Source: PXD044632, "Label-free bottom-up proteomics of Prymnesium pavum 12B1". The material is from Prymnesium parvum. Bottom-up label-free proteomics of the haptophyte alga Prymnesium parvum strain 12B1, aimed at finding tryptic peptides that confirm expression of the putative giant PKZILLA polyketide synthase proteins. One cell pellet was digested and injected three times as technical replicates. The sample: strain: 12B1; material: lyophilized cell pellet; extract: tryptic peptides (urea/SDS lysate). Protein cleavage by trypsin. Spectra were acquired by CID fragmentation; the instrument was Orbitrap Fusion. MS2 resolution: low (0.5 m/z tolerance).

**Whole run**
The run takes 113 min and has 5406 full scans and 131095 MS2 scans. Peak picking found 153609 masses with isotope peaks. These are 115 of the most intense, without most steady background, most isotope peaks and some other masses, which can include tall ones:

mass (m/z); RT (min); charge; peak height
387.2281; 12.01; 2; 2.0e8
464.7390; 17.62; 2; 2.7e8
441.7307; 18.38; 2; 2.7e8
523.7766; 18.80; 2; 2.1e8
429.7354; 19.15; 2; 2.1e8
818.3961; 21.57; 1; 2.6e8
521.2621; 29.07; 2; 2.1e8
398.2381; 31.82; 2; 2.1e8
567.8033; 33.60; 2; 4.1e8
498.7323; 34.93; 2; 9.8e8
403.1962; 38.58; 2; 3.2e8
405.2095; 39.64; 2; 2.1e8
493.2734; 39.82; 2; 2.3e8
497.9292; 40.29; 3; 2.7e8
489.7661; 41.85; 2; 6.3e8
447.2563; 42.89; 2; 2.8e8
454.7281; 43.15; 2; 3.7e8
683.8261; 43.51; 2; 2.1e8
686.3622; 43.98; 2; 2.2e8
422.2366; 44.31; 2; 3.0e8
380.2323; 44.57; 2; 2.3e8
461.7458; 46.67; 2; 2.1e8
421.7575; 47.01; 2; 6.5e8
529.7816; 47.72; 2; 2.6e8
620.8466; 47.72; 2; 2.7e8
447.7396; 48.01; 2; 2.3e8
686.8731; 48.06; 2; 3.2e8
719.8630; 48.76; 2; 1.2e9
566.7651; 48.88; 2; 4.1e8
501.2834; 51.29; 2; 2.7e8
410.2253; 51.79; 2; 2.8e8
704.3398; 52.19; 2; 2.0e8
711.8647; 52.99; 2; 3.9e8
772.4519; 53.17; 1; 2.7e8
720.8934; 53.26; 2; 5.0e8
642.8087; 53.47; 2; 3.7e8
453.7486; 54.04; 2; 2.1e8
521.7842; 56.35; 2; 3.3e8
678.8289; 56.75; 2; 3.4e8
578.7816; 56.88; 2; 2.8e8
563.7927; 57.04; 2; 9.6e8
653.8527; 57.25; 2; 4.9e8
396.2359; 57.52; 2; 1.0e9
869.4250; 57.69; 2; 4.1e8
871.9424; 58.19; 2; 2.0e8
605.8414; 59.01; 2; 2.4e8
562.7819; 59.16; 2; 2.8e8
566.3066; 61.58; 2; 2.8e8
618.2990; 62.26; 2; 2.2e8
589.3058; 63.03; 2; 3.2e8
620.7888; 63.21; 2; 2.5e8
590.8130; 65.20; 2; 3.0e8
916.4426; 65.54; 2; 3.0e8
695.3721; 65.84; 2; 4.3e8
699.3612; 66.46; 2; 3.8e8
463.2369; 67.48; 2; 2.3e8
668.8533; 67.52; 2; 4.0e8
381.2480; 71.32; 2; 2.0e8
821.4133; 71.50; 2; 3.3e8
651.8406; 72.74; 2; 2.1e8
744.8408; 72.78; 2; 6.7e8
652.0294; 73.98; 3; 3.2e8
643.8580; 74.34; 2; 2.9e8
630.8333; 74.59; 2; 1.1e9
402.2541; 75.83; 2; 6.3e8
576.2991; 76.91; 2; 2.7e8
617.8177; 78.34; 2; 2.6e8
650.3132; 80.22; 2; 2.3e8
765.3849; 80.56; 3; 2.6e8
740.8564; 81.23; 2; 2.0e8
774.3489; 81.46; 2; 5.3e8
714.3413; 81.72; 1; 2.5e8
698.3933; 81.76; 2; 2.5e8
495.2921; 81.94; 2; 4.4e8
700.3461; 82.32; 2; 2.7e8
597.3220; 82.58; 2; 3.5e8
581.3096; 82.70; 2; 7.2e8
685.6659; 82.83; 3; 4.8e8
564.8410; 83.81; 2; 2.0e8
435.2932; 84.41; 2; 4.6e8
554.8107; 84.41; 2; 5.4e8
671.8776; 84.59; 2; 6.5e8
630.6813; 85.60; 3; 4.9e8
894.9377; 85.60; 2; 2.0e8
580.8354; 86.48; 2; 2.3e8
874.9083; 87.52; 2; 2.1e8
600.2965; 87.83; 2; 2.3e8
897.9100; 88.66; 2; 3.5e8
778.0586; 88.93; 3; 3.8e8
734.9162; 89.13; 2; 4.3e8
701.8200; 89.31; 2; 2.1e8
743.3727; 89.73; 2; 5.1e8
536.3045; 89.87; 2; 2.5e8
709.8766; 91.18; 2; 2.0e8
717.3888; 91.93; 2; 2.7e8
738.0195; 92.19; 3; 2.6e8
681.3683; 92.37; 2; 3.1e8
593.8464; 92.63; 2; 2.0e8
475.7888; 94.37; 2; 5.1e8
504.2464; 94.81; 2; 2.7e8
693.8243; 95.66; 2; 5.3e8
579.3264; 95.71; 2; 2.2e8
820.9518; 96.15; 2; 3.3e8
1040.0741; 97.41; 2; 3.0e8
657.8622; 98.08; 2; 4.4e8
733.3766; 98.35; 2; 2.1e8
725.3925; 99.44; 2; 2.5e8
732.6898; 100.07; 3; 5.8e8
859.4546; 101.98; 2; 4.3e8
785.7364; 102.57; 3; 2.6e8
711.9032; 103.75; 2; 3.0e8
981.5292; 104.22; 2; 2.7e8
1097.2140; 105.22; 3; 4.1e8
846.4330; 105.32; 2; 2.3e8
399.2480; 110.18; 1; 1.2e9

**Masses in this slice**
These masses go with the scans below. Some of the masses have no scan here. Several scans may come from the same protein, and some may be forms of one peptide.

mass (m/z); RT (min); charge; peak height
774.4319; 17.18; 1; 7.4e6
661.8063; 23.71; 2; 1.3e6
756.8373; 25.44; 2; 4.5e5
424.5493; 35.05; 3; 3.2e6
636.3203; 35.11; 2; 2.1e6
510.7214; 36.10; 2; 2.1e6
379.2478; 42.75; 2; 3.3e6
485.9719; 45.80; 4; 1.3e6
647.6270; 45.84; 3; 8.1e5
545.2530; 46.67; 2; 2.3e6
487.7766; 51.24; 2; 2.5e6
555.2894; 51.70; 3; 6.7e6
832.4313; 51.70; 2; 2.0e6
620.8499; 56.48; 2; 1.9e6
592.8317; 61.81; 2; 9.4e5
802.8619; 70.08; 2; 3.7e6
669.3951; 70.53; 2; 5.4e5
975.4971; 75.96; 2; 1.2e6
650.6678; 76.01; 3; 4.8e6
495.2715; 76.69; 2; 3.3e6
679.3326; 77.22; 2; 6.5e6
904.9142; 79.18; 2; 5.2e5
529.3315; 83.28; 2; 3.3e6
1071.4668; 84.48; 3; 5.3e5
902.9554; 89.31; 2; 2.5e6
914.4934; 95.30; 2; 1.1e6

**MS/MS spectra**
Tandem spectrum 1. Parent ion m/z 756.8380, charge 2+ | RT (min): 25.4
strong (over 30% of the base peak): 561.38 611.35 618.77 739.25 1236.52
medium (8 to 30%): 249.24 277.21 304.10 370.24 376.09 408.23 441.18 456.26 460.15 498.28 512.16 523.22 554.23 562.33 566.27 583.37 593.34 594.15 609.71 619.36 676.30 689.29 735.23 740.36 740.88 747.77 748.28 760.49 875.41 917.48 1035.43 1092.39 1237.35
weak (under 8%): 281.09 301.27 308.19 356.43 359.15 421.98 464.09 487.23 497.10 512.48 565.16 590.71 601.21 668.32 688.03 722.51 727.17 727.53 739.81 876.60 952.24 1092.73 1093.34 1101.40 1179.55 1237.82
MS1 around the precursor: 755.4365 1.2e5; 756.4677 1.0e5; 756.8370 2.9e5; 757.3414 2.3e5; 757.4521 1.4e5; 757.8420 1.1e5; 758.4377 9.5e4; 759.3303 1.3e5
Proposed sequence: YLGSGC[Carbamidomethyl]DAQGQQTK - secure, 99%
Source protein: Uncharacterized protein (AB1Y20_017079, A0AB34IBL4)
Annotated peaks: 249.24 -> a2 | 277.21 -> b2 | 359.15 -> y3-NH3 | 376.09 -> y3 | 460.15 -> b5-H2O | 487.23 -> y4-NH3 | 561.38 -> y5 | 562.33 -> y5 iso1 | 618.77 -> y12^2+ | 689.29 -> y6 | 735.23 -> b7-H2O | 747.77 -> p-H2O^2+ | 760.49 -> y7 | 875.41 -> y8 | 952.24 -> b9 | 1035.43 -> y9 | 1092.39 -> y10 | 1179.55 -> y11 | 1236.52 -> y12 | 1237.35 -> y12 iso1

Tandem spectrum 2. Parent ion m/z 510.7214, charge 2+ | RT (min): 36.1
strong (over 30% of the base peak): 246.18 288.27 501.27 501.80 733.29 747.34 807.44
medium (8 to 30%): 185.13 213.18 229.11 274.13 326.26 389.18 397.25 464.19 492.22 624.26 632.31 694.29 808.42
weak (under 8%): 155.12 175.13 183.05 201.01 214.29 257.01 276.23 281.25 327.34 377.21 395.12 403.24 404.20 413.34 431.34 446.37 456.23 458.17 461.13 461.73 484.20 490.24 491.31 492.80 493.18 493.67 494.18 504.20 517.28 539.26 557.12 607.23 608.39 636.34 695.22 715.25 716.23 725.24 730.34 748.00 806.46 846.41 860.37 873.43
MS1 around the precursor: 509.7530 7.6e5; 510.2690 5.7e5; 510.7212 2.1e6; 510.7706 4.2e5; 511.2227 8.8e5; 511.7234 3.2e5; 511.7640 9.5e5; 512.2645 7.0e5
Proposed sequence: C[Carbamidomethyl]LDDNDLR - secure, 99%
Source protein: NADH dehydrogenase [ubiquinone] 1 alpha subcomplex subunit 8 (AB1Y20_009343, A0AB34K4A0)
Annotated peaks: 175.13 -> y1 | 246.18 -> a2 | 274.13 -> b2 | 288.27 -> y2 | 389.18 -> b3 | 403.24 -> y3 | 501.80 -> p-H2O^2+ | 504.20 -> b4 | 517.28 -> y4 | 632.31 -> y5 | 715.25 -> b6-H2O | 716.23 -> b6-NH3 | 730.34 -> y6-NH3 | 733.29 -> b6 | 747.34 -> y6 | 846.41 -> b7 | 860.37 -> y7

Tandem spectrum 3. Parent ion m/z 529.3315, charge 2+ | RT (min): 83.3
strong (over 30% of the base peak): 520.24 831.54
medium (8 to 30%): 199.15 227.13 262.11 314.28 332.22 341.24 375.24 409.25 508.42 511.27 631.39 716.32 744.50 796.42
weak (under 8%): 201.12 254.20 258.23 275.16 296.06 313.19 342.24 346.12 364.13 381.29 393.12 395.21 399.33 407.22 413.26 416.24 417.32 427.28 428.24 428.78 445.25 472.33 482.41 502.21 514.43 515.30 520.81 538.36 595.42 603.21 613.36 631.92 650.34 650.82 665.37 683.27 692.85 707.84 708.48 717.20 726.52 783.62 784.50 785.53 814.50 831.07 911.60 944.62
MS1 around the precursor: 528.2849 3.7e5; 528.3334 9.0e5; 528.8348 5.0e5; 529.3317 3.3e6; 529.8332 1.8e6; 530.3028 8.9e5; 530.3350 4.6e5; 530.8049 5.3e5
Proposed sequence: LLSIVSLGQK - secure, 99%
Source protein: Eukaryotic translation initiation factor 3 subunit M (AB1Y20_004455, A0AB34IWK1)
Annotated peaks: 199.15 -> a2 | 227.13 -> b2 | 275.16 -> y2 | 314.28 -> b3 | 332.22 -> y3 | 399.33 -> a4 | 409.25 -> b4-H2O | 445.25 -> y4 | 508.42 -> b5-H2O | 520.24 -> p-H2O^2+ | 595.42 -> b6-H2O | 631.39 -> y6 | 708.48 -> b7-H2O | 744.50 -> y7 | 783.62 -> b8 | 814.50 -> y8-NH3 | 831.54 -> y8 | 911.60 -> b9 | 944.62 -> y9

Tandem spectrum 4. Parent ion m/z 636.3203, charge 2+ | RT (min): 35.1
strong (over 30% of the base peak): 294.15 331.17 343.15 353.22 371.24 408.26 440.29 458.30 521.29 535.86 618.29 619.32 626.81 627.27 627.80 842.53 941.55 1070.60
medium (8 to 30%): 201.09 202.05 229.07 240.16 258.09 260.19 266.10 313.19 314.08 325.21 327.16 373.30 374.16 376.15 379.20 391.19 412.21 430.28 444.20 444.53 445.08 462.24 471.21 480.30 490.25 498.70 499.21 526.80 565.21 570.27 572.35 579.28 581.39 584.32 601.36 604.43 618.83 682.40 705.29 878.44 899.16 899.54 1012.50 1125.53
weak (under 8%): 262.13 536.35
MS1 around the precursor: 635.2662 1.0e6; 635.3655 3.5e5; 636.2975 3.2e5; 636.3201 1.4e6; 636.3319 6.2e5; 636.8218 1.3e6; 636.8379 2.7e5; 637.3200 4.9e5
Proposed sequence: NSEVC[Carbamidomethyl]THALLK - secure, 99%
Source protein: PSI-F (AB1Y20_001392, A0AB34KCF5)
Annotated peaks: 202.05 -> b2 | 260.19 -> y2 | 313.19 -> b3-H2O | 314.08 -> b3-NH3 | 331.17 -> b3 | 373.30 -> y3 | 374.16 -> y3 iso1 | 412.21 -> b4-H2O | 430.28 -> b4 | 444.20 -> y4 | 535.86 -> y9^2+ | 579.28 -> y10^2+ | 581.39 -> y5 | 627.27 -> p-H2O^2+ | 682.40 -> y6 | 842.53 -> y7 | 941.55 -> y8 | 1012.50 -> b9 | 1070.60 -> y9 | 1125.53 -> b10

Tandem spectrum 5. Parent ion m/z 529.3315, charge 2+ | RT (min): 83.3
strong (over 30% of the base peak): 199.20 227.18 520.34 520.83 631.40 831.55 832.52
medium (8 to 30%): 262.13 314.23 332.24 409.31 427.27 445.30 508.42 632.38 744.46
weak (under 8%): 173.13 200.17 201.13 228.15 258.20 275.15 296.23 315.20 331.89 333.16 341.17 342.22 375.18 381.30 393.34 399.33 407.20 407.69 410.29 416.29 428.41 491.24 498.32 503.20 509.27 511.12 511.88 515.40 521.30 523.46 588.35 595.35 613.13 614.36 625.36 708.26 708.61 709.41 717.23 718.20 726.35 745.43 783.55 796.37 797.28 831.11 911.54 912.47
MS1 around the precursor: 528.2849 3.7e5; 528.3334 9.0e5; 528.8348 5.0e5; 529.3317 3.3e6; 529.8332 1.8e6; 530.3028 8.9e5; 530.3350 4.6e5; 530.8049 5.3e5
Same precursor as scan 3 and at about the same time. The peaks in common include that scan's b8, b9, y2, y3, y4, y6, y7 and y8.
Proposed sequence: LLSIVSLGQK - secure, 99%
Source protein: Eukaryotic translation initiation factor 3 subunit M (AB1Y20_004455, A0AB34IWK1)
Annotated peaks: 199.20 -> a2 | 227.18 -> b2 | 275.15 -> y2 | 296.23 -> b3-H2O | 314.23 -> b3 | 332.24 -> y3 | 399.33 -> a4 | 409.31 -> b4-H2O | 416.29 -> y8^2+ | 427.27 -> b4 | 428.41 -> b4 iso1 | 445.30 -> y4 | 508.42 -> b5-H2O | 509.27 -> b5-H2O iso1 | 515.40 -> y5-NH3 | 520.34 -> p-H2O^2+ | 595.35 -> b6-H2O | 614.36 -> y6-NH3 | 631.40 -> y6 | 632.38 -> y6 iso1 | 744.46 -> y7 | 745.43 -> y7 iso1 | 783.55 -> b8 | 831.55 -> y8 | 832.52 -> y8 iso1 | 911.54 -> b9

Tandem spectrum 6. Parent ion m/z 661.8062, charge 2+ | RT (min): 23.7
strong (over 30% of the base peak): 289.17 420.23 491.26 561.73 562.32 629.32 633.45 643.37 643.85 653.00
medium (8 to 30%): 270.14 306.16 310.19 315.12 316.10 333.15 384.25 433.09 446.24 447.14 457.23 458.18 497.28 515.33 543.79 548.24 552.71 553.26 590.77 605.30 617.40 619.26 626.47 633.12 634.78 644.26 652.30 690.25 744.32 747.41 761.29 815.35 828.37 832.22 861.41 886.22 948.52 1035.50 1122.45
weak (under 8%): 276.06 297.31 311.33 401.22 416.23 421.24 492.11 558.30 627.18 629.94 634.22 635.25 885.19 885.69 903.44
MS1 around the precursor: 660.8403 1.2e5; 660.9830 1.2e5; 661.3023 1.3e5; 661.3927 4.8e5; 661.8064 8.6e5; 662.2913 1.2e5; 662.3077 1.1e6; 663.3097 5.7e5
Proposed sequence: LSSSSNNAAANMR - secure, 99%
Source protein: Non-specific serine/threonine protein kinase (AB1Y20_010454, A0AB34IS01)
Annotated peaks: 270.14 -> b3-H2O | 289.17 -> y2-NH3 | 306.16 -> y2 | 420.23 -> y3 | 421.24 -> y3 iso1 | 491.26 -> y4 | 492.11 -> y4 iso1 | 558.30 -> b6-H2O | 561.73 -> y11^2+ | 562.32 -> y5 | 605.30 -> y12^2+ | 633.45 -> y6 | 653.00 -> p-H2O^2+ | 690.25 -> b7 | 744.32 -> b8-NH3 | 747.41 -> y7 | 761.29 -> b8 | 815.35 -> b9-NH3 | 861.41 -> y8 | 903.44 -> b10 | 948.52 -> y9 | 1035.50 -> y10 | 1122.45 -> y11

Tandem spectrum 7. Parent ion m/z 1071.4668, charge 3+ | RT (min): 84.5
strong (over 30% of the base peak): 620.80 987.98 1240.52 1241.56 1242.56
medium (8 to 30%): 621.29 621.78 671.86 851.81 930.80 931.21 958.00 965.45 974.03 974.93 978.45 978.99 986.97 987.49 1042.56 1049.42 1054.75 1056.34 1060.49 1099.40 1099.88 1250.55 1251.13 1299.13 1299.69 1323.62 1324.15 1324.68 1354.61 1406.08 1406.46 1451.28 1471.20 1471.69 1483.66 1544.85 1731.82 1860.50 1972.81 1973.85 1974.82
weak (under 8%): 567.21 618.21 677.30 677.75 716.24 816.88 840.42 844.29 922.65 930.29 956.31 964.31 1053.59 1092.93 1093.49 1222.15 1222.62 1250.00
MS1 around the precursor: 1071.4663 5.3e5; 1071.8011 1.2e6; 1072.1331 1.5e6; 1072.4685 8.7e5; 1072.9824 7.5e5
Proposed sequence: SGQMYFGSSATGDRGEVELPGGGQQVGMDSHA - probable, 90%
Source protein: Uncharacterized protein (AB1Y20_009548, A0AB34K6T9)
Annotated peaks: 567.21 -> b5 | 620.80 -> y13^2+ | 677.30 -> y14^2+ | 716.24 -> y7 | 840.42 -> b8-H2O | 844.29 -> y8 | 930.80 -> b18^2+ | 986.97 -> b19^2+ | 1092.93 -> b22^2+ | 1099.40 -> b11-H2O or y22^2+ | 1222.62 -> y13-H2O | 1240.52 -> y13 | 1241.56 -> y13 iso1 | 1250.55 -> y26^2+ | 1323.62 -> y27^2+ | 1972.81 -> b19

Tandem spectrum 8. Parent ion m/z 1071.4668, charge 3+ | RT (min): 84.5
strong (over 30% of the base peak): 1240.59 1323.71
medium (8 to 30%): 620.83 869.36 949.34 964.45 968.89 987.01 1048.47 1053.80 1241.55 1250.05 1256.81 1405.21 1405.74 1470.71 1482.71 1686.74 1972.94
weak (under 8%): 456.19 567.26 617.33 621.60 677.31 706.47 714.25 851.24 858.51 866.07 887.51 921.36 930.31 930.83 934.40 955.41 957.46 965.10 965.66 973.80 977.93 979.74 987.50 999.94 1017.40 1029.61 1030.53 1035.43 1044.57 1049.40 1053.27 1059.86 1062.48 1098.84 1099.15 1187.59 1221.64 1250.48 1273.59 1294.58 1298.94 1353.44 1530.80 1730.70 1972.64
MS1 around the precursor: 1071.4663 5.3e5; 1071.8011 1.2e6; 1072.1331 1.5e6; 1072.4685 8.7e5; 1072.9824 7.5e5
Same precursor as scan 7 and at about the same time. Recurring here: scan 7's b5, b19, b19^2+, y13, y13^2+ and y27^2+.
Proposed sequence: SGQMYFGSSATGDRGEVELPGGGQQVGMDSHA - probable, 90%
Source protein: Uncharacterized protein (AB1Y20_009548, A0AB34K6T9)
Annotated peaks: 567.26 -> b5 | 617.33 -> y6 | 620.83 -> y13^2+ | 714.25 -> b6 | 858.51 -> b8 | 866.07 -> b17^2+ | 955.41 -> y9-NH3 | 987.01 -> b19^2+ | 1029.61 -> y10 | 1035.43 -> b20^2+ | 1048.47 -> y21^2+ | 1099.15 -> y22^2+ | 1221.64 -> y25^2+ | 1240.59 -> y13 | 1241.55 -> y13 iso1 | 1250.05 -> y26^2+ | 1298.94 -> b26^2+ | 1323.71 -> y27^2+ | 1405.21 -> y28^2+ | 1470.71 -> y29^2+ | 1482.71 -> y15 | 1730.70 -> b17 | 1972.94 -> b19

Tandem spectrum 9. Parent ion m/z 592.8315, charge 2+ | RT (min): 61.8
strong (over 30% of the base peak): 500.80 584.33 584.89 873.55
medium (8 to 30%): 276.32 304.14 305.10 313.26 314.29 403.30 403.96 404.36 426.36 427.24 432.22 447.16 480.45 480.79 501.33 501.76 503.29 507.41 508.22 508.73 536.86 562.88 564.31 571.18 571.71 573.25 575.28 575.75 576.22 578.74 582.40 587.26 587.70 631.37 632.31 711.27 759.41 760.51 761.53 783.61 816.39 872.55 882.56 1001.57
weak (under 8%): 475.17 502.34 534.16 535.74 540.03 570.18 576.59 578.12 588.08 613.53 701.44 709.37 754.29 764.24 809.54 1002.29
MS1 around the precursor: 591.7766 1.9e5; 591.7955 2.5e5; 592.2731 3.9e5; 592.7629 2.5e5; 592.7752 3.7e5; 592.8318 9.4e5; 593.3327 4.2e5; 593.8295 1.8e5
Proposed sequence: IAQLQEVVER - secure, 99%
Source protein: TRPM SLOG domain-containing protein (AB1Y20_002054, A0AB34J7U3)
Annotated peaks: 304.14 -> y2 | 313.26 -> b3 | 403.30 -> y3 | 426.36 -> b4 | 500.80 -> y8^2+ | 502.34 -> y4 | 584.33 -> p-H2O^2+ | 613.53 -> y5-H2O | 631.37 -> y5 | 759.41 -> y6 | 872.55 -> y7

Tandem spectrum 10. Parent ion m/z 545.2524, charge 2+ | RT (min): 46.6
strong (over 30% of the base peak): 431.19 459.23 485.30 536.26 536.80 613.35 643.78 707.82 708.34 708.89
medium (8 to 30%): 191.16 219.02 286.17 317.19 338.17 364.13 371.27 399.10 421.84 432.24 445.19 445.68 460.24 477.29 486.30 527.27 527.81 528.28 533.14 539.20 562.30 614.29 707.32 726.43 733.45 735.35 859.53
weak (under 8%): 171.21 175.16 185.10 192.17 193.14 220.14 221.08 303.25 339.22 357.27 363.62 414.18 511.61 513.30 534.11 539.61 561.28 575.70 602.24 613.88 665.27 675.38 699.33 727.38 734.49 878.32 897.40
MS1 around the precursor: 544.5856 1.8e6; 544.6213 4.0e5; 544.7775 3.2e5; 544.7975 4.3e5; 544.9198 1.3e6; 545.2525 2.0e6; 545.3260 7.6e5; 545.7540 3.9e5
Proposed sequence: EAYIQM[Oxidation]YR - secure, 99%
Source protein: PSI-F (AB1Y20_001392, A0AB34KCF5)
Annotated peaks: 175.16 -> y1 | 338.17 -> y2 | 364.13 -> b3 | 445.19 -> y6^2+ | 459.23 -> b4-H2O | 460.24 -> b4-H2O iso1 | 477.29 -> b4 | 485.30 -> y3 | 486.30 -> y3 iso1 | 536.26 -> p-H2O^2+ | 613.35 -> y4 | 726.43 -> y5 | 735.35 -> b6-NH3 | 897.40 -> b7-H2O

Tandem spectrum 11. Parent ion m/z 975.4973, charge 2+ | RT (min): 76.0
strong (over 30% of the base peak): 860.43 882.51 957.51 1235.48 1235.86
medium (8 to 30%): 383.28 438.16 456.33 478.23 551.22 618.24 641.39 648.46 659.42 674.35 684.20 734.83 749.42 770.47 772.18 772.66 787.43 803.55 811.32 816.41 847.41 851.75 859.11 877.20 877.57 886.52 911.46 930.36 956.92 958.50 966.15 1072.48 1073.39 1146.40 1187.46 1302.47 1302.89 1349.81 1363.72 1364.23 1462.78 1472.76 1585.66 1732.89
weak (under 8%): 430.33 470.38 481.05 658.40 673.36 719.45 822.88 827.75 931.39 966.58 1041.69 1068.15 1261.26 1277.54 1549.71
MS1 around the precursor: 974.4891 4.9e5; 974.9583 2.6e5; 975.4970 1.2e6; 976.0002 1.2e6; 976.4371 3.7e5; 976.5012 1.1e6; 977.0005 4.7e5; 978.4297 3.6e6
Proposed sequence: ADTLSVKPTC[Carbamidomethyl]NDAVLFAK - secure, 99%
Source protein: Uncharacterized protein (AB1Y20_009548, A0AB34K6T9)
Annotated peaks: 383.28 -> b4-H2O | 470.38 -> b5-H2O | 478.23 -> y4 | 618.24 -> y11^2+ | 648.46 -> y6 | 673.36 -> y12-H2O^2+ | 822.88 -> y15-H2O^2+ | 860.43 -> y8-NH3 | 877.20 -> y8 | 882.51 -> y16^2+ | 966.58 -> p-H2O^2+ | 1073.39 -> b10 | 1187.46 -> b11 | 1235.48 -> y11 | 1302.47 -> b12 | 1363.72 -> y12 | 1462.78 -> y13 | 1472.76 -> b14 | 1549.71 -> y14 | 1585.66 -> b15 | 1732.89 -> b16

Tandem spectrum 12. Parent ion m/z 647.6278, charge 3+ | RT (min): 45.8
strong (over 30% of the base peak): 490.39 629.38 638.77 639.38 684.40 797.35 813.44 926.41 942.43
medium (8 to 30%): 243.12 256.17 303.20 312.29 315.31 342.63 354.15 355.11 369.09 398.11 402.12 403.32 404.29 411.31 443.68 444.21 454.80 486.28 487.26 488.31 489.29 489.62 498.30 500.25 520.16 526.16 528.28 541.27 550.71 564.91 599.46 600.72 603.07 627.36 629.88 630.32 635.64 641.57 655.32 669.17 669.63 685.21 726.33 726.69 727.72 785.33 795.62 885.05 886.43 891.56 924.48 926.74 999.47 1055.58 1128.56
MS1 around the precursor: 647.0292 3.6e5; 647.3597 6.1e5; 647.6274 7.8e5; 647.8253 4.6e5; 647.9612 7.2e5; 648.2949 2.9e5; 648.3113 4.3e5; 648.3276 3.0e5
Proposed sequence: AGDKDPAAC[Carbamidomethyl]IEEGTDVHR - secure, 99%
Source protein: NADH dehydrogenase [ubiquinone] 1 alpha subcomplex subunit 8 (AB1Y20_009343, A0AB34K4A0)
Annotated peaks: 312.29 -> y2 | 411.31 -> y3 | 443.68 -> b9^2+ | 487.26 -> b5 | 500.25 -> b10^2+ | 528.28 -> y9^2+ | 564.91 -> b11^2+ | 627.36 -> y5 | 629.38 -> b12^2+ | 655.32 -> b7 | 684.40 -> y6 | 685.21 -> y6 iso1 | 726.33 -> b8 | 785.33 -> y14^2+ | 813.44 -> y7 | 886.43 -> b9 | 924.48 -> y8-H2O | 926.41 -> y17-H2O^2+ | 942.43 -> y8 | 999.47 -> b10 | 1055.58 -> y9 | 1128.56 -> b11

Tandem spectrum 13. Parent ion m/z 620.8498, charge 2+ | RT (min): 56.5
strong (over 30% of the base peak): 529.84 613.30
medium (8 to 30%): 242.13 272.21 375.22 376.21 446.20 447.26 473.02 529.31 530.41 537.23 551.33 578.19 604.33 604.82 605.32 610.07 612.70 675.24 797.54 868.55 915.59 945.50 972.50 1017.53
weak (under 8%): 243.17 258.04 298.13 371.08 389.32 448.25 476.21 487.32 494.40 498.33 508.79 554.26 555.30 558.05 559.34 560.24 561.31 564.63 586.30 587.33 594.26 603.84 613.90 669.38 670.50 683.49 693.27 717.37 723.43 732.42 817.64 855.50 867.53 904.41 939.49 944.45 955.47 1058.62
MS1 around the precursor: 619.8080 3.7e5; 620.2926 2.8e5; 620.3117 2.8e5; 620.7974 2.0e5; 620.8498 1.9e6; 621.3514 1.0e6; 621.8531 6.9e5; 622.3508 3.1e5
Proposed sequence: no confident match

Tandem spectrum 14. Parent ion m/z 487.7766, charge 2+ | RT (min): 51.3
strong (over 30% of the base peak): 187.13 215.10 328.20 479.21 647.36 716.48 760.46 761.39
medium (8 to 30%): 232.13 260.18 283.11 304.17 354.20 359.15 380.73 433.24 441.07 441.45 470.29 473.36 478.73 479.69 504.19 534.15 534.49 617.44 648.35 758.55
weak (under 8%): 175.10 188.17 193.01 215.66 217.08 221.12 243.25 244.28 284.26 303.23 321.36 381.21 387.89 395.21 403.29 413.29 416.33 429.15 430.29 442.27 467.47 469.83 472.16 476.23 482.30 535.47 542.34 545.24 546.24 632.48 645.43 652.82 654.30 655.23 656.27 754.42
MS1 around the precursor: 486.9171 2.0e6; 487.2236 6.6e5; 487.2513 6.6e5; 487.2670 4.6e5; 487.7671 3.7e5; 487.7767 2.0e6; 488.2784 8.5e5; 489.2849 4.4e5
Proposed sequence: no reliable match

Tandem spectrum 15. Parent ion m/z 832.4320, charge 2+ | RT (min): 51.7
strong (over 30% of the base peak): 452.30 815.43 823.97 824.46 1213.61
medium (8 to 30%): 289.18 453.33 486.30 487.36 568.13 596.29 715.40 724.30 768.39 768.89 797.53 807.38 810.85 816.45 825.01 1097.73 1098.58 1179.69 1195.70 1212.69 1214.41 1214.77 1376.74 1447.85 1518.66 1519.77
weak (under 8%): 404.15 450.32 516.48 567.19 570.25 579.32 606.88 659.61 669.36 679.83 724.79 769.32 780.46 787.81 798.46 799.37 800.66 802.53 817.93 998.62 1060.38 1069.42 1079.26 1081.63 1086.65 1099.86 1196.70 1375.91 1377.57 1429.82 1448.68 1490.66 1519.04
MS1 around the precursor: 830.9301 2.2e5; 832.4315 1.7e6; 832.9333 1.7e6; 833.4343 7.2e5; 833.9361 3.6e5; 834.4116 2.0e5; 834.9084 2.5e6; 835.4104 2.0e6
Proposed sequence: ETVRPTISNVDYAAK - secure, 99%
Source protein: Uncharacterized protein (AB1Y20_009548, A0AB34K6T9)
Annotated peaks: 289.18 -> y3 | 452.30 -> y4 | 453.33 -> y4 iso1 | 486.30 -> b4 | 567.19 -> y5 | 768.39 -> y14^2+ | 797.53 -> b7 | 998.62 -> b9 | 1081.63 -> y10 | 1097.73 -> b10 | 1098.58 -> b10 iso1 | 1195.70 -> b11-NH3 | 1196.70 -> b11-NH3 iso1 | 1212.69 -> b11 | 1375.91 -> b12 | 1429.82 -> b13-NH3

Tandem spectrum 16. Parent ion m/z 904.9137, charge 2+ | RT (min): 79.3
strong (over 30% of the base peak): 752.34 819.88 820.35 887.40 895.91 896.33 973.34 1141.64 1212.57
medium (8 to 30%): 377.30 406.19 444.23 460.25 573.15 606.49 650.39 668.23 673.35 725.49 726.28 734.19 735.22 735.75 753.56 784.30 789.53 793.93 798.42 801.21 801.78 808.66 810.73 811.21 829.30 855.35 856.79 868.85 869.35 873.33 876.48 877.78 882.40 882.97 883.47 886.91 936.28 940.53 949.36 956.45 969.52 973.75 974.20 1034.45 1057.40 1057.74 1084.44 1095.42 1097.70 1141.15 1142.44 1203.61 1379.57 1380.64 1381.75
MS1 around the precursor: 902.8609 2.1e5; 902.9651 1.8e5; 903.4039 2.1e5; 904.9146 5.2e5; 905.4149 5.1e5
Proposed sequence: GLPLSEAGDSFETQSDR - secure, 99%
Source protein: TRPM SLOG domain-containing protein (AB1Y20_002054, A0AB34J7U3)
Annotated peaks: 377.30 -> y3 | 606.49 -> y5 | 650.39 -> b7-H2O | 725.49 -> b8 | 735.22 -> y6 | 819.88 -> y15^2+ | 876.48 -> y16^2+ | 882.40 -> y7 | 895.91 -> p-H2O^2+ | 969.52 -> y8 | 1084.44 -> y9 | 1141.64 -> y10 | 1203.61 -> b12 | 1212.57 -> y11

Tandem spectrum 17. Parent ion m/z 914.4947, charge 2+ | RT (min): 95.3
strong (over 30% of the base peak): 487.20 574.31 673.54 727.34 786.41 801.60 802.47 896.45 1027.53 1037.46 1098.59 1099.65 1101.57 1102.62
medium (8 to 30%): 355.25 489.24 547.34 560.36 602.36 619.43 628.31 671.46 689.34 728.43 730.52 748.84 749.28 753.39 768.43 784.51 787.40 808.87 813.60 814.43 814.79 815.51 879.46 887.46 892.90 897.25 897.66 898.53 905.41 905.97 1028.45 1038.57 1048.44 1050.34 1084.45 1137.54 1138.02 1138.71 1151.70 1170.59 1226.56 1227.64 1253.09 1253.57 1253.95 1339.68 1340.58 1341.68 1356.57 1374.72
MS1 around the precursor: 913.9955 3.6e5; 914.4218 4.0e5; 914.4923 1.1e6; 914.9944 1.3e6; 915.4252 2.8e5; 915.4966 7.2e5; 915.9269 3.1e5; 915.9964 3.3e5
Proposed sequence: LVYILQALPQDSPNEK - secure, 99%
Source protein: Non-specific serine/threonine protein kinase (AB1Y20_010454, A0AB34IS01)
Annotated peaks: 487.20 -> y4 | 489.24 -> b4 | 574.31 -> y5 | 602.36 -> b5 | 689.34 -> y6 | 727.34 -> y13^2+ | 730.52 -> b6 | 784.51 -> b7-NH3 | 801.60 -> b7 | 802.47 -> b7 iso1 | 905.41 -> p-H2O^2+ | 1027.53 -> y9 | 1028.45 -> y9 iso1 | 1098.59 -> y10 | 1099.65 -> y10 iso1 | 1226.56 -> y11 | 1227.64 -> y11 iso1 | 1339.68 -> y12 | 1340.58 -> y12 iso1 | 1341.68 -> b12

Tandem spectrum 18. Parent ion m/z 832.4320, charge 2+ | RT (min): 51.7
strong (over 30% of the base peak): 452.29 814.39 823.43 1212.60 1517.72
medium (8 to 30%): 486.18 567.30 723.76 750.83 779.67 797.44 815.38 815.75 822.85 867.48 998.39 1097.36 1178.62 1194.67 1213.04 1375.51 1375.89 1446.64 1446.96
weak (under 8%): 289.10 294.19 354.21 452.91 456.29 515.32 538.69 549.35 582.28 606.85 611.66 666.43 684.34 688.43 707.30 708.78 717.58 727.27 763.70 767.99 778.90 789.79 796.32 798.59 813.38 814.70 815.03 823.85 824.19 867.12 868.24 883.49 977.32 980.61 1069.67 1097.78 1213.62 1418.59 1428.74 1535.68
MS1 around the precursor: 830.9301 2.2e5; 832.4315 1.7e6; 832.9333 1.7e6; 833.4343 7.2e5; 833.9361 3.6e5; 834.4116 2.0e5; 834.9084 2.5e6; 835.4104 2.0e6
The same precursor as scan 15 and at about the same time. The peaks in common include that scan's b9, b10, b11, b12, y3, y4, y5 and y14^2+.
Proposed sequence: ETVRPTISNVDYAAK - secure, 99%
Source protein: Uncharacterized protein (AB1Y20_009548, A0AB34K6T9)
Annotated peaks: 289.10 -> y3 | 452.29 -> y4 | 486.18 -> b4 | 567.30 -> y5 | 684.34 -> b6 | 717.58 -> y13^2+ | 723.76 -> b13^2+ | 767.99 -> y14^2+ | 797.44 -> b7 | 798.59 -> b7 iso1 | 823.43 -> p-H2O^2+ | 867.48 -> y8 or b8-NH3 | 998.39 -> b9 | 1069.67 -> a10 | 1097.36 -> b10 | 1178.62 -> y11 | 1194.67 -> b11-H2O | 1212.60 -> b11 | 1375.89 -> b12 | 1428.74 -> b13-H2O | 1446.64 -> b13 | 1517.72 -> b14

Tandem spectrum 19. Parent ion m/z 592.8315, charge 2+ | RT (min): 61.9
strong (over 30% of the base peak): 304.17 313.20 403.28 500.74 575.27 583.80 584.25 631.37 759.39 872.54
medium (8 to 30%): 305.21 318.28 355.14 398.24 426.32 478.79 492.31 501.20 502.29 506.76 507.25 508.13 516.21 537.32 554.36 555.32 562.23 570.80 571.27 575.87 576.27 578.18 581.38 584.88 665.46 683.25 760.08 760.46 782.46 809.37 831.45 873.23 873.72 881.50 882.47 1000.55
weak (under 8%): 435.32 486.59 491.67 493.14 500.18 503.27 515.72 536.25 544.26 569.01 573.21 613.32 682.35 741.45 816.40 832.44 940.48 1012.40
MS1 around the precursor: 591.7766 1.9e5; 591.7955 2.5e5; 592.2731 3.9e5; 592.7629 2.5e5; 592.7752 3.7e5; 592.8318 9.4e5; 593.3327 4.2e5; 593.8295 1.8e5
The same precursor as scan 9 and at about the same time. The peaks in common include scan 9's b4, y2, y3, y4, y5, y6, y7 and y8^2+.
Proposed sequence: IAQLQEVVER - secure, 99%
Source protein: TRPM SLOG domain-containing protein (AB1Y20_002054, A0AB34J7U3)
Annotated peaks: 304.17 -> y2 | 313.20 -> b3 | 398.24 -> a4 | 403.28 -> y3 | 426.32 -> b4 | 500.74 -> y8^2+ | 502.29 -> y4 | 503.27 -> y4 iso1 | 537.32 -> b5-NH3 | 554.36 -> b5 | 555.32 -> b5 iso1 | 584.25 -> p-H2O^2+ | 613.32 -> y5-H2O | 631.37 -> y5 | 665.46 -> b6-H2O | 683.25 -> b6 | 741.45 -> y6-H2O | 759.39 -> y6 | 782.46 -> b7 | 872.54 -> y7 | 881.50 -> b8 | 882.47 -> b8 iso1 | 1000.55 -> y8

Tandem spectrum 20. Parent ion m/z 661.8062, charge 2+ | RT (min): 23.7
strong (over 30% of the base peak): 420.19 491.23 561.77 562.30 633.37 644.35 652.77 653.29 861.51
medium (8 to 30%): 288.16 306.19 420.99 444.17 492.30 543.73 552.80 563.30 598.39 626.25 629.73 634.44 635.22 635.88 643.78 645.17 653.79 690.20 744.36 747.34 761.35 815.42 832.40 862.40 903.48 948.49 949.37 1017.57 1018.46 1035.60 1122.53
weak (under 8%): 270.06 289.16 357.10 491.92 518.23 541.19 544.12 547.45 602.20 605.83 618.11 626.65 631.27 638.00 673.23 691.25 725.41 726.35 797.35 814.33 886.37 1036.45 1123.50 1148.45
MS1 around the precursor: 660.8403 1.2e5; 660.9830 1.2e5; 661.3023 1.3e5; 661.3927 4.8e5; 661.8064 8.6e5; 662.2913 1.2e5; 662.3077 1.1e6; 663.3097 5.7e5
The same precursor as scan 6 and at about the same time. The peaks in common include scan 6's y5, y6, y7, y8, y9, y10, y11 and y11^2+.
Proposed sequence: LSSSSNNAAANMR - secure, 99%
Source protein: Non-specific serine/threonine protein kinase (AB1Y20_010454, A0AB34IS01)
Annotated peaks: 270.06 -> b3-H2O | 288.16 -> b3 | 306.19 -> y2 | 357.10 -> b4-H2O | 420.19 -> y3 | 444.17 -> b5-H2O | 491.23 -> y4 | 518.23 -> y10^2+ | 552.80 -> y11-H2O^2+ | 561.77 -> y11^2+ | 562.30 -> y5 | 563.30 -> y5 iso1 | 633.37 -> y6 | 634.44 -> y6 iso1 | 653.29 -> p-H2O^2+ | 673.23 -> b7-NH3 | 690.20 -> b7 | 691.25 -> b7 iso1 | 744.36 -> b8-NH3 | 747.34 -> y7 | 761.35 -> b8 | 814.33 -> b9-H2O | 815.42 -> b9-NH3 | 832.40 -> b9 | 861.51 -> y8 | 862.40 -> y8 iso1 | 886.37 -> b10-NH3 | 903.48 -> b10 | 948.49 -> y9 | 949.37 -> y9 iso1 | 1017.57 -> b11 | 1035.60 -> y10 | 1036.45 -> y10 iso1 | 1122.53 -> y11 | 1123.50 -> y11 iso1 | 1148.45 -> b12

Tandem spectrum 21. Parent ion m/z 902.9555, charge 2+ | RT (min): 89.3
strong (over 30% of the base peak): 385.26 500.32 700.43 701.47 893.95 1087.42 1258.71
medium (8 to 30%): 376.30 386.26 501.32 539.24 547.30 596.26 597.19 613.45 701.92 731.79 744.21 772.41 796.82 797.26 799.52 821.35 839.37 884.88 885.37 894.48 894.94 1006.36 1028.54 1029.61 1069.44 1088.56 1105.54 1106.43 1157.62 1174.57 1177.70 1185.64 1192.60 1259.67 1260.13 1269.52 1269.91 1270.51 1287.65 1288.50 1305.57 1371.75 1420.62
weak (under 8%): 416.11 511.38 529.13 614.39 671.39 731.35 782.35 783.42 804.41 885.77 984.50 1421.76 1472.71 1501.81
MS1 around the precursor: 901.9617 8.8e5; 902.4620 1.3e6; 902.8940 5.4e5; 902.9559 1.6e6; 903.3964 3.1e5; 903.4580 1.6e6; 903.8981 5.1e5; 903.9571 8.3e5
Proposed sequence: C[Carbamidomethyl]ATTLTEQTVSLDPLR - secure, 99%
Source protein: Uncharacterized protein (AB1Y20_009548, A0AB34K6T9)
Annotated peaks: 385.26 -> y3 | 386.26 -> y3 iso1 | 416.11 -> b4-H2O | 500.32 -> y4 | 501.32 -> y4 iso1 | 529.13 -> b5-H2O | 547.30 -> b5 | 596.26 -> y5-NH3 | 613.45 -> y5 | 614.39 -> y5 iso1 | 700.43 -> y6 | 701.47 -> y6 iso1 | 782.35 -> y7-NH3 | 799.52 -> y7 | 893.95 -> p-H2O^2+ | 1006.36 -> b9 | 1028.54 -> y9 | 1029.61 -> y9 iso1 | 1105.54 -> b10 | 1106.43 -> b10 iso1 | 1157.62 -> y10 | 1174.57 -> b11-H2O | 1192.60 -> b11 | 1258.71 -> y11 | 1259.67 -> y11 iso1 | 1287.65 -> b12-H2O | 1288.50 -> b12-H2O iso1 | 1305.57 -> b12 | 1371.75 -> y12 | 1420.62 -> b13 | 1421.76 -> b13 iso1 | 1472.71 -> y13

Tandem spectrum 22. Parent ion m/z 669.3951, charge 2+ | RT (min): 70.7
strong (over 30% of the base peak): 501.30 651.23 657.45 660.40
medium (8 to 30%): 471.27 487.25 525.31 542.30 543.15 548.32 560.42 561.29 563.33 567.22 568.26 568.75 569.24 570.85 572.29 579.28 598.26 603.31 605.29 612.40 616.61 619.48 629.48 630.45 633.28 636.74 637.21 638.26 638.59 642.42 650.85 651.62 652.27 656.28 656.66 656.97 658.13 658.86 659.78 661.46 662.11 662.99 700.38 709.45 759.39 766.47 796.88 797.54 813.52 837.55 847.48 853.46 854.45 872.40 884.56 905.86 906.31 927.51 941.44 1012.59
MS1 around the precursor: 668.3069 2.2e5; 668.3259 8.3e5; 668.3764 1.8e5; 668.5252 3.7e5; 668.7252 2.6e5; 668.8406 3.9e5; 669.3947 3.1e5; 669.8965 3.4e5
Proposed sequence: VLIQAIQAPGATR - secure, 99%
Source protein: Dopey N-terminal domain-containing protein (AB1Y20_022431, A0AB34JIY0)
Annotated peaks: 501.30 -> y5 | 525.31 -> b5 | 572.29 -> y6 | 660.40 -> p-H2O^2+ | 700.38 -> y7 | 766.47 -> b7 | 813.52 -> y8 | 837.55 -> b8 | 884.56 -> y9 | 1012.59 -> y10

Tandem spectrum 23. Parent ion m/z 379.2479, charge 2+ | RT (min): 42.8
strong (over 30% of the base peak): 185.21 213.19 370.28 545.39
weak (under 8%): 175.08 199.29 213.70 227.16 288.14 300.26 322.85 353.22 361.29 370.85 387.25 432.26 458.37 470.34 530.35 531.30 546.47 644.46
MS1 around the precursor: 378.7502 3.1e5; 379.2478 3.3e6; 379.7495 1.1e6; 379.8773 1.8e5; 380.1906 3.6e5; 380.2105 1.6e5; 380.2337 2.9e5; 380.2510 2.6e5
Proposed sequence: LVSAVLR - probable, 85%; or IVSAVLR - outside chance, 5%
Leucine and isoleucine cannot be told apart here.
Source protein: Eukaryotic translation initiation factor 3 subunit M (AB1Y20_004455, A0AB34IWK1)
Annotated peaks for the leading candidate: 185.21 -> a2 | 213.19 -> b2 | 288.14 -> y2 | 300.26 -> b3 | 370.28 -> p-H2O^2+ | 387.25 -> y3 | 458.37 -> y4 | 470.34 -> b5 | 545.39 -> y5 | 546.47 -> y5 iso1

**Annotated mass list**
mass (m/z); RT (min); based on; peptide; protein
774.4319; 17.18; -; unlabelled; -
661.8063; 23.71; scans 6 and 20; LSSSSNNAAANMR; Non-specific serine/threonine protein kinase (A0AB34IS01)
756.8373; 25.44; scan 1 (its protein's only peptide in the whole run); YLGSGC[Carbamidomethyl]DAQGQQTK; Uncharacterized protein (A0AB34IBL4) (rests on one peptide)
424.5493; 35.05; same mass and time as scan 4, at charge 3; NSEVC[Carbamidomethyl]THALLK; PSI-F (A0AB34KCF5)
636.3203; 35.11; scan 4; NSEVC[Carbamidomethyl]THALLK; PSI-F (A0AB34KCF5)
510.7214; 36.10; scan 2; C[Carbamidomethyl]LDDNDLR; NADH dehydrogenase [ubiquinone] 1 alpha subcomplex subunit 8 (A0AB34K4A0)
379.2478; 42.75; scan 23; LVSAVLR; Eukaryotic translation initiation factor 3 subunit M (A0AB34IWK1)
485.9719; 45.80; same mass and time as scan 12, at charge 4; AGDKDPAAC[Carbamidomethyl]IEEGTDVHR; NADH dehydrogenase [ubiquinone] 1 alpha subcomplex subunit 8 (A0AB34K4A0)
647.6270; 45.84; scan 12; AGDKDPAAC[Carbamidomethyl]IEEGTDVHR; NADH dehydrogenase [ubiquinone] 1 alpha subcomplex subunit 8 (A0AB34K4A0)
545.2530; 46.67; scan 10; EAYIQM[Oxidation]YR; PSI-F (A0AB34KCF5)
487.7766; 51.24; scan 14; unlabelled; -
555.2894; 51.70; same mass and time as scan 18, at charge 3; ETVRPTISNVDYAAK; Uncharacterized protein (A0AB34K6T9)
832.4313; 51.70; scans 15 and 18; ETVRPTISNVDYAAK; Uncharacterized protein (A0AB34K6T9)
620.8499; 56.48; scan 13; unlabelled; -
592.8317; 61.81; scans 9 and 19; IAQLQEVVER; TRPM SLOG domain-containing protein (A0AB34J7U3)
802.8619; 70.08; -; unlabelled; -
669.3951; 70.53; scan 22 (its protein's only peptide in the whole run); VLIQAIQAPGATR; Dopey N-terminal domain-containing protein (A0AB34JIY0) (rests on one peptide)
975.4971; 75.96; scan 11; ADTLSVKPTC[Carbamidomethyl]NDAVLFAK; Uncharacterized protein (A0AB34K6T9)
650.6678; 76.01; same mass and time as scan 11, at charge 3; ADTLSVKPTC[Carbamidomethyl]NDAVLFAK; Uncharacterized protein (A0AB34K6T9)
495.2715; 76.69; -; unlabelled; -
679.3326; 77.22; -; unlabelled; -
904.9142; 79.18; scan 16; GLPLSEAGDSFETQSDR; TRPM SLOG domain-containing protein (A0AB34J7U3)
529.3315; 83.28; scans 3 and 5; LLSIVSLGQK; Eukaryotic translation initiation factor 3 subunit M (A0AB34IWK1)
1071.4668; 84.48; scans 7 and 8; SGQMYFGSSATGDRGEVELPGGGQQVGMDSHA; Uncharacterized protein (A0AB34K6T9)
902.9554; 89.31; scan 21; C[Carbamidomethyl]ATTLTEQTVSLDPLR; Uncharacterized protein (A0AB34K6T9)
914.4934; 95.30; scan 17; LVYILQALPQDSPNEK; Non-specific serine/threonine protein kinase (A0AB34IS01)

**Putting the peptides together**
- Scans 2 and 12: 2 peptides of NADH dehydrogenase [ubiquinone] 1 alpha subcomplex subunit 8 (AB1Y20_009343, A0AB34K4A0). These scans cover residues 39-56 and 79-86 of its 104 residues.
- Scans 3, 5 and 23: 2 peptides of Eukaryotic translation initiation factor 3 subunit M (AB1Y20_004455, A0AB34IWK1). These scans cover residues 232-238 and 313-322 of its 411 residues.
- Scans 4 and 10: 2 peptides of PSI-F (AB1Y20_001392, A0AB34KCF5). These scans cover residues 114-121 and 131-141 of its 148 residues.
- Scans 6, 17 and 20: 2 peptides of Non-specific serine/threonine protein kinase (AB1Y20_010454, A0AB34IS01). These scans cover residues 20-32 and 675-690 of its 2250 residues.
- Scans 7, 8, 11, 15, 18 and 21: 4 peptides of Uncharacterized protein (AB1Y20_009548, A0AB34K6T9). These scans cover residues 169-183, 275-292, 322-337 and 445-476 of its 476 residues.
- Scans 9, 16 and 19: 2 peptides of TRPM SLOG domain-containing protein (AB1Y20_002054, A0AB34J7U3). These scans cover residues 1330-1346 and 1386-1395 of its 1404 residues.